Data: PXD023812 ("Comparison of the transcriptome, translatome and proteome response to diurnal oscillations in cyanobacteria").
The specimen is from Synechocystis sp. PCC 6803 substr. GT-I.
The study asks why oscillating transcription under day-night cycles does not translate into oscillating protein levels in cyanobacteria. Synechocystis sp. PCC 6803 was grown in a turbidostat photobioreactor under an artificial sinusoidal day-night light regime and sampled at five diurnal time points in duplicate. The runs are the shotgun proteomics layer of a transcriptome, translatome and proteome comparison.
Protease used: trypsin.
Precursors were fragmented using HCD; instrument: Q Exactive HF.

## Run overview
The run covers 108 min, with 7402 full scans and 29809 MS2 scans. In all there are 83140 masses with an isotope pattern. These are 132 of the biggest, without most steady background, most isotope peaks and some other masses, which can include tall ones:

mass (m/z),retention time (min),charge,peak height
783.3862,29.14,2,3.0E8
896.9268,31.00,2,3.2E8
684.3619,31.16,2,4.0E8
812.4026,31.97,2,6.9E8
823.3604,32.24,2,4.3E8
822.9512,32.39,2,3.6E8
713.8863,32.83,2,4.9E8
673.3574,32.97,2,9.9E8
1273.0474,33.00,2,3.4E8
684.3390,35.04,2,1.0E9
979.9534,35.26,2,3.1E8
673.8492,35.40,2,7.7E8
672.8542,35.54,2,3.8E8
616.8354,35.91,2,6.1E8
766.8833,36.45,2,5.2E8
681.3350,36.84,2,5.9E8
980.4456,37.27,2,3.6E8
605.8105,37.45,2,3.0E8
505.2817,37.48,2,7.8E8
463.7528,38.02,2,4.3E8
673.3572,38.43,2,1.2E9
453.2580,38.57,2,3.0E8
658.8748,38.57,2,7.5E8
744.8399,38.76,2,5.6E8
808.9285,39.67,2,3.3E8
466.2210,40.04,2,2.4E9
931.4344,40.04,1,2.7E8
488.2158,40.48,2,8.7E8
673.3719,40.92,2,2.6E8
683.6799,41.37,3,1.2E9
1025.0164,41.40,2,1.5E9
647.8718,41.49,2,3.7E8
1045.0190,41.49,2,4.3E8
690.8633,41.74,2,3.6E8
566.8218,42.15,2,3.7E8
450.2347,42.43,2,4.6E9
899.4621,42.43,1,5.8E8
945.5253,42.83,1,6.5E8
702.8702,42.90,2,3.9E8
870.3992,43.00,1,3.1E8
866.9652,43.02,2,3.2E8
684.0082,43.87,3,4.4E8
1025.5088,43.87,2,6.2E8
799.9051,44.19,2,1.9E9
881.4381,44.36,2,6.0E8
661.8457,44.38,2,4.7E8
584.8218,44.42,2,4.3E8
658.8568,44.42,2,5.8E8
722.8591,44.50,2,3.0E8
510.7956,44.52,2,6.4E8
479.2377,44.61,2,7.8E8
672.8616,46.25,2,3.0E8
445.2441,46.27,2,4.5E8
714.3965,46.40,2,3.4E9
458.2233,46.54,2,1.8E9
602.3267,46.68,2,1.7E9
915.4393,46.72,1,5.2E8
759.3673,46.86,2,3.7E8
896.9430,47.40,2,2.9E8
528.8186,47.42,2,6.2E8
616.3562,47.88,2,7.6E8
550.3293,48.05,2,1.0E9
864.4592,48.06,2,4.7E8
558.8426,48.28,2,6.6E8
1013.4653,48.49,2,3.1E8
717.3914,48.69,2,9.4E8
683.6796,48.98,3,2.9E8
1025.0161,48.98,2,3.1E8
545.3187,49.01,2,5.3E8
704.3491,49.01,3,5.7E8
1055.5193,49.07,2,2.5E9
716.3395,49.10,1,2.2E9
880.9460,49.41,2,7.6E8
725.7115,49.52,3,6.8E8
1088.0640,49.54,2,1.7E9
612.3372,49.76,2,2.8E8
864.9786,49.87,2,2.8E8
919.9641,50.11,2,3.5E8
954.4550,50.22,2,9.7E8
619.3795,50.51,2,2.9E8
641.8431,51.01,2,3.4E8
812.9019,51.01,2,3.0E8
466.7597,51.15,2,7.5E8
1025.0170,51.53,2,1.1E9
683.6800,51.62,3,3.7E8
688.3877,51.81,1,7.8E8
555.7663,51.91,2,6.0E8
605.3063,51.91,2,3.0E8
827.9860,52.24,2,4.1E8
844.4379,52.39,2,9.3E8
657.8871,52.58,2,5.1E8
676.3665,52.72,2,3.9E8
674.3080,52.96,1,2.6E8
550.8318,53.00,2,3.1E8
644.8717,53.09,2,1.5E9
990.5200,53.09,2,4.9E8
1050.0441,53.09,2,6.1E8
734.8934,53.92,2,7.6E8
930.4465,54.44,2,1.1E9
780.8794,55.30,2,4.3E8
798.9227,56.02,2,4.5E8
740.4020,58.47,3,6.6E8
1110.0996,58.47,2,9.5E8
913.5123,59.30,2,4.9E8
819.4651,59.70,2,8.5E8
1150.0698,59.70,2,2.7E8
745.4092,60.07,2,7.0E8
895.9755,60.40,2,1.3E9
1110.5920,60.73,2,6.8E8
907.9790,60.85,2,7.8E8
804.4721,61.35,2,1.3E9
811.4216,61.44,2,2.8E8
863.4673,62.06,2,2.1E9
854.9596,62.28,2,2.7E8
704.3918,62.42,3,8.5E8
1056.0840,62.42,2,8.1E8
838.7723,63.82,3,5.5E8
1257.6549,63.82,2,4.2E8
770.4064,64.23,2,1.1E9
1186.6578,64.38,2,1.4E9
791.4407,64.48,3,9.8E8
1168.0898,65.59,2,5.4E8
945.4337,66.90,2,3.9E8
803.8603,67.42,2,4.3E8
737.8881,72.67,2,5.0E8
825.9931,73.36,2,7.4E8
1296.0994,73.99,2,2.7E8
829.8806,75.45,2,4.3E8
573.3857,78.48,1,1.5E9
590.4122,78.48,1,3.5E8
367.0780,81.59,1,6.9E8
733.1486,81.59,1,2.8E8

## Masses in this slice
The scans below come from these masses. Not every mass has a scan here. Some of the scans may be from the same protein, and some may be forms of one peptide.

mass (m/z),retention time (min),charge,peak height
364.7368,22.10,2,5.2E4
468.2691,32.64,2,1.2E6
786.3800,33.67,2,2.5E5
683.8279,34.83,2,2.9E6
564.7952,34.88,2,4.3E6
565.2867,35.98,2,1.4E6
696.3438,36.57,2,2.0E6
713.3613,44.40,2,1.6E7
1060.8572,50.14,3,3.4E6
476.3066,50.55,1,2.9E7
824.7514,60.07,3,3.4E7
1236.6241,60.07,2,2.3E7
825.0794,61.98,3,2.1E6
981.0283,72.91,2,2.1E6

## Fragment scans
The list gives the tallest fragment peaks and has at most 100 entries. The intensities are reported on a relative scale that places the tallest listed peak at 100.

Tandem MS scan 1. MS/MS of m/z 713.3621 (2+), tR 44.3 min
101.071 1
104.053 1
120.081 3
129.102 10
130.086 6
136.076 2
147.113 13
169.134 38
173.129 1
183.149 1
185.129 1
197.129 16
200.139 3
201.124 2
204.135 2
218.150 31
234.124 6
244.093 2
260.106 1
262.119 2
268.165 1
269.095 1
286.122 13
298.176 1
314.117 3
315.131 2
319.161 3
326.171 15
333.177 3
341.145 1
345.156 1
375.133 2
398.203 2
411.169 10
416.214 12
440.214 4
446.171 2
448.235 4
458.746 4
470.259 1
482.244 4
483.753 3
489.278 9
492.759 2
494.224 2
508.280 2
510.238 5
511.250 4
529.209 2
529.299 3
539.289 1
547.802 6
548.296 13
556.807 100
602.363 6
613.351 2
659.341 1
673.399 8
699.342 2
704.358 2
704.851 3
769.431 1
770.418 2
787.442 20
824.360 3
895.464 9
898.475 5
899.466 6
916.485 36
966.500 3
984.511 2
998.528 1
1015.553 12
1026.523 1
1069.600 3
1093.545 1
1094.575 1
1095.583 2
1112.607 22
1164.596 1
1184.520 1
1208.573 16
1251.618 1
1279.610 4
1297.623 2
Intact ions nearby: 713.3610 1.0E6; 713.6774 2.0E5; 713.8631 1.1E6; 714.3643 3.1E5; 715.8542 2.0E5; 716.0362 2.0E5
Fragment matches: y1 (147.113), y2 (218.150), y3 (333.177), y4 (489.278), y5 (602.363), y6 (673.399), y7 (787.442), y8 (916.485), y8++ (458.746), y9 (1015.553), y9++ (508.280), y10 (1112.607), y10++ (556.807), y11++ (613.351), b3 (314.117), b4 (411.169), b5 (510.238), b8 (824.360), b10 (1093.545), b11 (1208.573), b12 (1279.610), y1-H2O (129.102), y1-NH3 (130.086), y2-H2O (200.139), y2-NH3 (201.124), y7-H2O (769.431), y7-NH3 (770.418), y8-H2O (898.475), y8-NH3 (899.466), y9-NH3 (998.528), y10-NH3 (1095.583), y10-H2O++ (547.802), y10-NH3++ (548.296), a3 (286.122), a5 (482.244), a12 (1251.618), parent-H2O++ (704.358), parent-NH3++ (704.851), internal PV-CO (169.134), internal AI (185.129), internal PV (197.129), internal EN (244.093), internal GIP (268.165), internal ENA (315.131), internal PVE (326.171), internal PVEN (440.214), internal PVENA (511.250)
Potential peptides: {"C(pyrocam)GIPVENAIRDAK": 0.75}
Source protein: Chaperone protein DnaK2 (dnaK2, P22358), if the peptide is right

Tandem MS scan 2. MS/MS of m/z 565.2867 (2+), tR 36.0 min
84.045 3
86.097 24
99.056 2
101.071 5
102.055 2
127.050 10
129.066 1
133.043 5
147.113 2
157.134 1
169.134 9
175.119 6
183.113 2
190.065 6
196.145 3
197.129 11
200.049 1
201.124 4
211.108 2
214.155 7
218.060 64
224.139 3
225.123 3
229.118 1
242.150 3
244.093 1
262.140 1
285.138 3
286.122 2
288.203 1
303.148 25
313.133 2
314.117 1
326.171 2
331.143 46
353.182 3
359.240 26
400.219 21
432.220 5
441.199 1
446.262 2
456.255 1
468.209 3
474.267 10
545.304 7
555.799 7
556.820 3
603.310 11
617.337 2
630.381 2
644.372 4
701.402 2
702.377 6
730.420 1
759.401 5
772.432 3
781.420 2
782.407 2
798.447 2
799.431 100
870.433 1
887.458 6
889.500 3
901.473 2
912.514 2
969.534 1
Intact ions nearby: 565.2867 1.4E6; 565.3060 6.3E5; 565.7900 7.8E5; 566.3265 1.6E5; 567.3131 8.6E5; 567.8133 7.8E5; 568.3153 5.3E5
Fragment matches: y1 (175.119), y2 (288.203), y3 (359.240), y4 (474.267), y5 (603.310), y6 (702.377), y7 (799.431), y7++ (400.219), y8 (912.514), y9 (969.534), b2 (218.060), b3 (331.143), y4-H2O (456.255), y7-H2O (781.420), y7-NH3 (782.407), b2-H2O (200.049), b3-H2O (313.133), a1 (133.043), a2 (190.065), a3 (303.148), internal PV-CO (169.134), internal PV (197.129), internal VE-CO (201.124), internal VE-H2O (211.108), internal VE (229.118), internal PVE (326.171), internal PVEN(deam) (441.199), immonium E-H2O (84.045), immonium L/I (86.097), immonium E (102.055)
Potential peptides: {"C(cam)GIPVEN(deam)AIR": 0.99}
Source protein: Chaperone protein DnaK2 (dnaK2, P22358)

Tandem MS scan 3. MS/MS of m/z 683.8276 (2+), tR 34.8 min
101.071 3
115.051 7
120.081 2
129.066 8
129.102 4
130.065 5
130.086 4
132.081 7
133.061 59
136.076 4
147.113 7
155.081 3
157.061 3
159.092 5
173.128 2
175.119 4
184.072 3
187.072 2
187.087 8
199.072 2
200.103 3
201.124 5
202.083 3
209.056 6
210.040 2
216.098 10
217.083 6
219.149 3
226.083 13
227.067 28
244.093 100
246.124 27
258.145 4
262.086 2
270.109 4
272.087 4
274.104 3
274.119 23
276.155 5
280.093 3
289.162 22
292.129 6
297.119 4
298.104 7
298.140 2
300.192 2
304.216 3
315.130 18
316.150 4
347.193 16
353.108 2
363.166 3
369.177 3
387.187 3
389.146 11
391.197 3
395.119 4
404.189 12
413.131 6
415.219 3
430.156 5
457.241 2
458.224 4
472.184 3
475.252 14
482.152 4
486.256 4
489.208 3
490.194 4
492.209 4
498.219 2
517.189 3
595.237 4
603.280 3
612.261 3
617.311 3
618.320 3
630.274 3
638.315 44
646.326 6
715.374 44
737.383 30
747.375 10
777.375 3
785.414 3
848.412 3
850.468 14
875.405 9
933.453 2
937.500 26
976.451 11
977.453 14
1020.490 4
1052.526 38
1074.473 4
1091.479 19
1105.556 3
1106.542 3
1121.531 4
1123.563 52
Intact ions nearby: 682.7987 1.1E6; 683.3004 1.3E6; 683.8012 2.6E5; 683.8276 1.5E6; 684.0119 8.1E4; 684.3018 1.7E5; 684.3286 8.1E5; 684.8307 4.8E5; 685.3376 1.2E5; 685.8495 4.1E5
Fragment matches: y1 (147.113), y2 (276.155), y3 (347.193), y4 (475.252), y5 (638.315), y6 (737.383), y7 (850.468), y8 (937.500), y9 (1052.526), y10 (1123.563), b2 (244.093), b3 (315.130), b4 (430.156), b5 (517.189), b6 (630.274), y1-H2O (129.102), y1-NH3 (130.086), y2-H2O (258.145), y4-H2O (457.241), y4-NH3 (458.224), y10-H2O (1105.556), y10-NH3 (1106.542), y11-H2O++ (617.311), b2-H2O (226.083), b2-NH3 (227.067), b3-H2O (297.119), b3-NH3 (298.104), b4-NH3 (413.131), b6-H2O (612.261), b10-NH3 (1074.473), a2 (216.098), internal SL-CO (173.128), internal AD (187.072), internal QA (200.103), internal SL (201.124), internal ADS (274.104), internal YQ (292.129), internal DSL-H2O (298.140), internal SLV (300.192), internal DSL (316.150), internal YQA (363.166), internal ADSL (387.187), internal VYQ (391.197), internal DSLV (415.219), internal YQAE (492.209), immonium Q (101.071), immonium Y (136.076)
Potential peptides: {"N(deam)QADSLVYQAEK": 0.70, "NQ(deam)ADSLVYQAEK": 0.25}
The site of the modification is ambiguous.
Source protein: Chaperone protein DnaK2 (dnaK2, P22358)

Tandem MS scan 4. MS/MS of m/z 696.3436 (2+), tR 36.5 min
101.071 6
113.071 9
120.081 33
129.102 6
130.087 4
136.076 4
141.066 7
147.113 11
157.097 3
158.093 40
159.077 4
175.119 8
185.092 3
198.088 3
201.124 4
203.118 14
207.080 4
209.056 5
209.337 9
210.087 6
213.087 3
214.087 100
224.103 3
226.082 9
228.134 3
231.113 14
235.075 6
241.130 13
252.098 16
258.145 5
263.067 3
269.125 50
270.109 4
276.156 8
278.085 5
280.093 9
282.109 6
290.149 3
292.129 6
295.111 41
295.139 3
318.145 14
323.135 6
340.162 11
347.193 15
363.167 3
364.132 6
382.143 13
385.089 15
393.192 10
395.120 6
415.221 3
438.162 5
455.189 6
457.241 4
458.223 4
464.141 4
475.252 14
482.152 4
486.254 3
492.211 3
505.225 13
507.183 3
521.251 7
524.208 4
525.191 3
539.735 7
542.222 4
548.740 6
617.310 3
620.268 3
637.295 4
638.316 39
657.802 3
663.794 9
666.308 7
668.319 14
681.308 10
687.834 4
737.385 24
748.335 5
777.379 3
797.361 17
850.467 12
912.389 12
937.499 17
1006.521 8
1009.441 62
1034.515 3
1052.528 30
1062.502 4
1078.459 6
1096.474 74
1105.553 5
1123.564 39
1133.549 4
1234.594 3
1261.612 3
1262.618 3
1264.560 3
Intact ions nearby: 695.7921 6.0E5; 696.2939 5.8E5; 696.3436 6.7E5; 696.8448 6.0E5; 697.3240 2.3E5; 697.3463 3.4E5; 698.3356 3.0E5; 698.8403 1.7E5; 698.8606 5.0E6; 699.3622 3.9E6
Fragment matches: y1 (147.113), y2 (276.156), y3 (347.193), y4 (475.252), y5 (638.316), y6 (737.385), y7 (850.467), y8 (937.499), y9 (1052.528), y10 (1123.564), b1 (141.066), b2 (269.125), b3 (340.162), b4 (455.189), b5 (542.222), y1-H2O (129.102), y1-NH3 (130.087), y2-H2O (258.145), y4-H2O (457.241), y4-NH3 (458.223), y9-H2O (1034.515), y10-H2O (1105.553), y11-NH3 (1234.594), y11-H2O++ (617.310), b2-NH3 (252.098), b3-NH3 (323.135), b4-NH3 (438.162), b5-H2O (524.208), b5-NH3 (525.191), b6-H2O (637.295), a1 (113.071), a2 (241.130), parent-NH3++ (687.834), internal YQA (363.167), internal DSLV (415.221), internal YQAE (492.211), immonium Q (101.071), immonium Y (136.076)
Potential peptides: {"(+26)-NQADSLVYQAEK": 0.65}
Source protein: Chaperone protein DnaK2 (dnaK2, P22358), if the peptide is right

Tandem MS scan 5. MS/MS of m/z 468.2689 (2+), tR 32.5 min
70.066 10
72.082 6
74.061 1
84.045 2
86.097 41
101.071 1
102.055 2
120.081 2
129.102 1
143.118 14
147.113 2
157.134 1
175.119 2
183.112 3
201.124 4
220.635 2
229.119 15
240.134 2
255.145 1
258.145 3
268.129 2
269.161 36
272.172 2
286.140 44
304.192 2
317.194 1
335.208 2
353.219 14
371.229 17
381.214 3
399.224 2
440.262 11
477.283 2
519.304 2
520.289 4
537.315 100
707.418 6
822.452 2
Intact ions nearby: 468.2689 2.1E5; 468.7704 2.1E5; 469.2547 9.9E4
Fragment matches: y1 (175.119), y2 (272.172), y4 (440.262), y4++ (220.635), y5 (537.315), y5++ (269.161), y7 (707.418), y8 (822.452), b2 (229.119), b3 (286.140), b4 (399.224), y2-NH3 (255.145), y5-NH3 (520.289), b3-H2O (268.129), b4-H2O (381.214), a2 (201.124), a3 (258.145), a4 (371.229), immonium P (70.066), immonium L/I (86.097)
Potential peptides: {"LDGIPPAPR": 0.99}
Source protein: Chaperone protein DnaK2 (dnaK2, P22358)

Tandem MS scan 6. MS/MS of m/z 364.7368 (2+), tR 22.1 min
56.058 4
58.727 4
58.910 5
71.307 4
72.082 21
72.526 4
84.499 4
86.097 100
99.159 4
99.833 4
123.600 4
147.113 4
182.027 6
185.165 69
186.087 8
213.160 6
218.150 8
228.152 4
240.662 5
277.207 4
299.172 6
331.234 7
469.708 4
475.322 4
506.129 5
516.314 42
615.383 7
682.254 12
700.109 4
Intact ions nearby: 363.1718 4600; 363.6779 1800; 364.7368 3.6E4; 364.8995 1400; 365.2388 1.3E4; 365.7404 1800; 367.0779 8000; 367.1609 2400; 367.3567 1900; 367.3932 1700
Fragment matches: y1 (147.113), y2 (218.150), y3 (331.234), y5 (516.314), y6 (615.383), b2 (213.160), a2 (185.165), internal GQ (186.087), internal GQL (299.172), immonium V (72.082), immonium L/I (86.097)
Potential peptides: {"LVGQLAK": 0.45, "LVGQIAK": 0.45}
Leucine and isoleucine cannot be told apart here.
Source protein: Chaperone protein DnaK2 (dnaK2, P22358) (or a close relative)

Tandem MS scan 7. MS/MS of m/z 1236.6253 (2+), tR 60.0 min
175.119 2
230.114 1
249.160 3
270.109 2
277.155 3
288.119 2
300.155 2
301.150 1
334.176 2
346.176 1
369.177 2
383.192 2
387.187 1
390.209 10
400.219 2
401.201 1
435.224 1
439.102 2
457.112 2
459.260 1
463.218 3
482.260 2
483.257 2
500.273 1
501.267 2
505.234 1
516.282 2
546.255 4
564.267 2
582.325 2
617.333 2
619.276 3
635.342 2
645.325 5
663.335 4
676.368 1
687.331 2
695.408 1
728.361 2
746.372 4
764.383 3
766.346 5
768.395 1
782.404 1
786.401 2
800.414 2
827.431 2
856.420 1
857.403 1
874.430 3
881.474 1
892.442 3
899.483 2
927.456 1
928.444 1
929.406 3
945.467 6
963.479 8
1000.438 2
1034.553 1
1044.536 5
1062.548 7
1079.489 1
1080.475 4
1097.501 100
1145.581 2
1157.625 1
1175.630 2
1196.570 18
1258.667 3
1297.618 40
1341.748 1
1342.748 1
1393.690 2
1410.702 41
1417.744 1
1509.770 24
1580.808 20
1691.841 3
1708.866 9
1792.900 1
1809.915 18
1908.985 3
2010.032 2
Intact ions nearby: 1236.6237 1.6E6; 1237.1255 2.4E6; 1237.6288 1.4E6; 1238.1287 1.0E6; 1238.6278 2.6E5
Fragment matches: y1 (175.119), y3 (390.209), y4 (505.234), y5 (619.276), y6 (766.346), y7 (929.406), y9 (1097.501), y10 (1196.570), y11 (1297.618), y12 (1410.702), y13 (1509.770), y14 (1580.808), y15 (1708.866), y16 (1809.915), y17 (1908.985), y18 (2010.032), b2 (277.155), b3 (334.176), b4 (463.218), b5 (564.267), b6 (663.335), b7 (764.383), b8 (892.442), b9 (963.479), b10 (1062.548), b11 (1175.630), y9-H2O (1079.489), y9-NH3 (1080.475), y15-NH3 (1691.841), y16-NH3 (1792.900), b5-H2O (546.255), b6-H2O (645.325), b7-H2O (746.372), b8-H2O (874.430), b9-H2O (945.467), b10-H2O (1044.536), b11-H2O (1157.625), b12-H2O (1258.667), a2 (249.160), a4 (435.224), a6 (635.342), a10 (1034.553), internal TQ (230.114), internal GET-H2O (270.109), internal GET (288.119), internal LGE (300.155), internal TQA (301.150), internal GETV (387.187), internal VTQA (400.219), internal LGET (401.201)
Potential peptides: {"YLGETVTQAVITVPAYFNDSQR": 0.99}
Source protein: Chaperone protein DnaK2 (dnaK2, P22358)

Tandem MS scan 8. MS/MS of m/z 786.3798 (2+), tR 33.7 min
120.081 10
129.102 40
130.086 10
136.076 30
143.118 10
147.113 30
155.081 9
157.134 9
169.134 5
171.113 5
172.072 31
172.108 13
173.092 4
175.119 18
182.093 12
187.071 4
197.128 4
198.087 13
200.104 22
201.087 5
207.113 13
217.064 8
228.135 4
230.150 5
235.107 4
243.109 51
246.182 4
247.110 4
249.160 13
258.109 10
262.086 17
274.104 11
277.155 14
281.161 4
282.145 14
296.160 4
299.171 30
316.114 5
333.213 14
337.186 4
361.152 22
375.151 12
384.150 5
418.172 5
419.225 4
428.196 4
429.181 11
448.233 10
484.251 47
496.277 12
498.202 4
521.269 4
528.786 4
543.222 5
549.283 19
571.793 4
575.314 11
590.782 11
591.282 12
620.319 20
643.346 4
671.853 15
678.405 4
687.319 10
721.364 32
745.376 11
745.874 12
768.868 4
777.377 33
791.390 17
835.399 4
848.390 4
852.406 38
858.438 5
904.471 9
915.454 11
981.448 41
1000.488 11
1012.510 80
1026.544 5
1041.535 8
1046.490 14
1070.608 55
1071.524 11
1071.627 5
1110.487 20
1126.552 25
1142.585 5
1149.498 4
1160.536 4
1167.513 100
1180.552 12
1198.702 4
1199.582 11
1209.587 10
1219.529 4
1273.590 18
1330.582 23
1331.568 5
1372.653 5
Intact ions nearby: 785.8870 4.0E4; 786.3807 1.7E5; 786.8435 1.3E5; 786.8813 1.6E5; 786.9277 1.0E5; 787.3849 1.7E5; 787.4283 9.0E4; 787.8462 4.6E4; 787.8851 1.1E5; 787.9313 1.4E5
Fragment matches: y1 (147.113), y2 (246.182), y3 (333.213), y4 (496.277), y5 (643.346), y7 (858.438), y8 (915.454), y9 (1012.510), y10 (1126.552), y11 (1273.590), y12 (1372.653), b2 (200.104), b3 (299.171), y1-H2O (129.102), y1-NH3 (130.086), y11-CH4SO (1209.587), b2-H2O (182.093), b3-H2O (281.161), b3-NH3 (282.145), b4-H2O (428.196), b4-NH3 (429.181), b5-NH3 (543.222), a2 (172.108), parent-H2O++ (777.377), internal VM(ox)N (361.152), immonium F (120.081), immonium Y (136.076)
Potential peptides: {"QAVM(ox)NPGNTFYSVK": 0.99}
Source protein: Chaperone protein DnaK2 (dnaK2, P22358)

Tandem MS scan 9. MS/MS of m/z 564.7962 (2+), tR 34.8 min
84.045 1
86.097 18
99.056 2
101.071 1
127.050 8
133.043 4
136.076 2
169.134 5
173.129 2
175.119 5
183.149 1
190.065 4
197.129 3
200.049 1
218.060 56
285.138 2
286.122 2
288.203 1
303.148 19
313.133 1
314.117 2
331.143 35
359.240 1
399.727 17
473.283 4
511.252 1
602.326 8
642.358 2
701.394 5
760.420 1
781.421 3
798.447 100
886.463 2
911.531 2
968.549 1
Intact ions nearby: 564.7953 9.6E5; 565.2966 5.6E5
Compared with scan 2, the neutral mass is about 0.98 Da lighter. The peaks in common include scan 2's b2, b3, y1, y2 and y3. Moved by the same mass, divided by the ion's charge: scan 2's y4 to 473.283, y5 to 602.326, y6 to 701.394, y7 to 798.447, y7++ to 399.727.
Fragment matches: y1 (175.119), y2 (288.203), y3 (359.240), y4 (473.283), y5 (602.326), y6 (701.394), y7 (798.447), y7++ (399.727), y8 (911.531), y9 (968.549), b2 (218.060), b3 (331.143), y7-NH3 (781.421), b2-H2O (200.049), b3-H2O (313.133), a1 (133.043), a2 (190.065), a3 (303.148), internal PV-CO (169.134), internal PV (197.129), internal PVENA (511.252), immonium E-H2O (84.045), immonium L/I (86.097)
Potential peptides: {"C(cam)GIPVENAIR": 0.99}
Source protein: Chaperone protein DnaK2 (dnaK2, P22358)

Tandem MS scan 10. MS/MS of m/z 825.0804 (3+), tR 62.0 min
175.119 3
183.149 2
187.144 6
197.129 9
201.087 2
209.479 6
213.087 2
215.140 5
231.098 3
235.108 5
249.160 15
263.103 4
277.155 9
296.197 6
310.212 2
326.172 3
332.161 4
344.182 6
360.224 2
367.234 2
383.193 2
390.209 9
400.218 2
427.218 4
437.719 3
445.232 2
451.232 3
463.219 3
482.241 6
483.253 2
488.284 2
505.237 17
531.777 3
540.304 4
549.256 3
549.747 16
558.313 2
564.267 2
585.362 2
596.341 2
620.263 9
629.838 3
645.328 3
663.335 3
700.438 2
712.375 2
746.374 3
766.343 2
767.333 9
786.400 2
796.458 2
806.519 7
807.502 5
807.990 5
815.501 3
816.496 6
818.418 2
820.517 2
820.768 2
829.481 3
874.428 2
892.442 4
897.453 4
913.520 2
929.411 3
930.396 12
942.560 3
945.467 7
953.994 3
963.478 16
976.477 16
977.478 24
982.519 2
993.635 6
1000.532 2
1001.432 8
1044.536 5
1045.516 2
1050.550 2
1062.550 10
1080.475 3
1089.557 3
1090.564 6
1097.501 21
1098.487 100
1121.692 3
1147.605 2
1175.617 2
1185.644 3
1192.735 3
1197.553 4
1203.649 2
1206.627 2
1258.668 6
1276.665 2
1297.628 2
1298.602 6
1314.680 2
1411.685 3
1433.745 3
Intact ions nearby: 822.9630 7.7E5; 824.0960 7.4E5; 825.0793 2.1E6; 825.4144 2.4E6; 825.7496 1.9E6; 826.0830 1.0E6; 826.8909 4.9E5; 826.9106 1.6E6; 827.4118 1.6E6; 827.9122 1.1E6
Relative to scan 7, this peptide measures about 0.98 Da heavier. Shared peaks include scan 7's b5, b6, b8, b9, b10, y1, y3 and y4. Moved by the same mass: scan 7's y5 to 620.263, y6 to 767.333, y7 to 930.396, y9 to 1098.487, y10 to 1197.553.
Fragment matches: y1 (175.119), y3 (390.209), y4 (505.237), y5 (620.263), y6 (767.333), y7 (930.396), y8 (1001.432), y9 (1098.487), y9++ (549.747), y10 (1197.553), y11 (1298.602), y12 (1411.685), b2 (277.155), b4 (463.219), b5 (564.267), b6 (663.335), b8 (892.442), b9 (963.478), b10 (1062.550), y9-H2O (1080.475), b6-H2O (645.328), b7-H2O (746.374), b8-H2O (874.428), b9-H2O (945.467), b10-H2O (1044.536), b10-NH3 (1045.516), b12-H2O (1258.668), a2 (249.160), internal IT-CO (187.144), internal VP (197.129), internal ET-H2O (213.087), internal IT (215.140), internal ET (231.098), internal AY (235.108), internal FN(deam) (263.103), internal PAY (332.161), internal VTQA (400.218)
Potential peptides: {"YLGETVTQAVITVPAYFN(deam)DSQR": 0.99}
Source protein: Chaperone protein DnaK2 (dnaK2, P22358)

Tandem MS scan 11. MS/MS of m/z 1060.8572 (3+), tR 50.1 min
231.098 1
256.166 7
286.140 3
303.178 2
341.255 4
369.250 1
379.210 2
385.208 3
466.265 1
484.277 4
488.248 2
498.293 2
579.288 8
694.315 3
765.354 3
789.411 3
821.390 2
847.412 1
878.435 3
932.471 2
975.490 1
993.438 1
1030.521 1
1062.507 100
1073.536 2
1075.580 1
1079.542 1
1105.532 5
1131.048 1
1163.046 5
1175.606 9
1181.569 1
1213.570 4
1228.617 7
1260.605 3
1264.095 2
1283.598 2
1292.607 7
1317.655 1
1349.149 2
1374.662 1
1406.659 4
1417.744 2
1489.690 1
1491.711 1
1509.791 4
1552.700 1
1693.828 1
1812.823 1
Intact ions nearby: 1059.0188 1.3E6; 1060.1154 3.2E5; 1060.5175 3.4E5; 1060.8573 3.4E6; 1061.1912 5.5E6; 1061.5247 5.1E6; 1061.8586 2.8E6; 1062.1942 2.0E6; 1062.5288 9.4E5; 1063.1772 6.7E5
Fragment matches: y3 (379.210), y5 (579.288), y6 (694.315), y7 (765.354), y8 (878.435), y11 (1175.606), y14 (1417.744), y16 (1693.828), y16++ (847.412), y18++ (932.471), y21++ (1105.532), y22++ (1163.046), y23++ (1213.570), y24++ (1264.095), y25++ (1292.607), y26++ (1349.149), y27++ (1406.659), y29++ (1491.711), b3 (256.166), b4 (369.250), b5 (484.277), y21-CH4SO++ (1073.536), y22-CH4SO++ (1131.048), y23-CH4SO++ (1181.569), y25-CH4SO++ (1260.605), y25-H2O++ (1283.598), y27-CH4SO++ (1374.662), b5-H2O (466.265), a4 (341.255), internal GID (286.140), internal VGID (385.208)
Potential peptides: {"VVGIDLGTTN(deam)SC(cam)VAVM(ox)EGGKPTVIAN(deam)AEGFR": 0.99}
Source protein: Chaperone protein DnaK2 (dnaK2, P22358)

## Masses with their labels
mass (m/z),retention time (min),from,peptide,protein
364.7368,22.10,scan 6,LVGQLAK (I or L uncertain),dnaK2 (or a close relative)
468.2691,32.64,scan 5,LDGIPPAPR,dnaK2
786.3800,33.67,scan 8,QAVM(ox)NPGNTFYSVK,dnaK2
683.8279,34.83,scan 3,N(deam)QADSLVYQAEK (site uncertain),dnaK2
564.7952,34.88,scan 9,C(cam)GIPVENAIR,dnaK2
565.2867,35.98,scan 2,C(cam)GIPVEN(deam)AIR,dnaK2
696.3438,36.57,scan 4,(+26)-NQADSLVYQAEK (uncertain),"dnaK2, if the peptide is right"
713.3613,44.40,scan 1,C(pyrocam)GIPVENAIRDAK (uncertain),"dnaK2, if the peptide is right"
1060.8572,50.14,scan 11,VVGIDLGTTN(deam)SC(cam)VAVM(ox)EGGKPTVIAN(deam)AEGFR,dnaK2
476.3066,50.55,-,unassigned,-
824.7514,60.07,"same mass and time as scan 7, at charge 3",YLGETVTQAVITVPAYFNDSQR,dnaK2
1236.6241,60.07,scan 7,YLGETVTQAVITVPAYFNDSQR,dnaK2
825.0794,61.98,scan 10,YLGETVTQAVITVPAYFN(deam)DSQR,dnaK2
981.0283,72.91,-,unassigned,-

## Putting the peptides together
- Scans 2, 3, 5, 6, 7, 8, 9, 10 and 11: 7 peptides of Chaperone protein DnaK2 (dnaK2, P22358). These scans cover residues 4-34, 49-55, 57-70, 130-151, 311-320, 454-462 and 532-543 of its 636 residues. 1 of the peptides could also come from a close relative. Scans 1 and 4 may belong here too.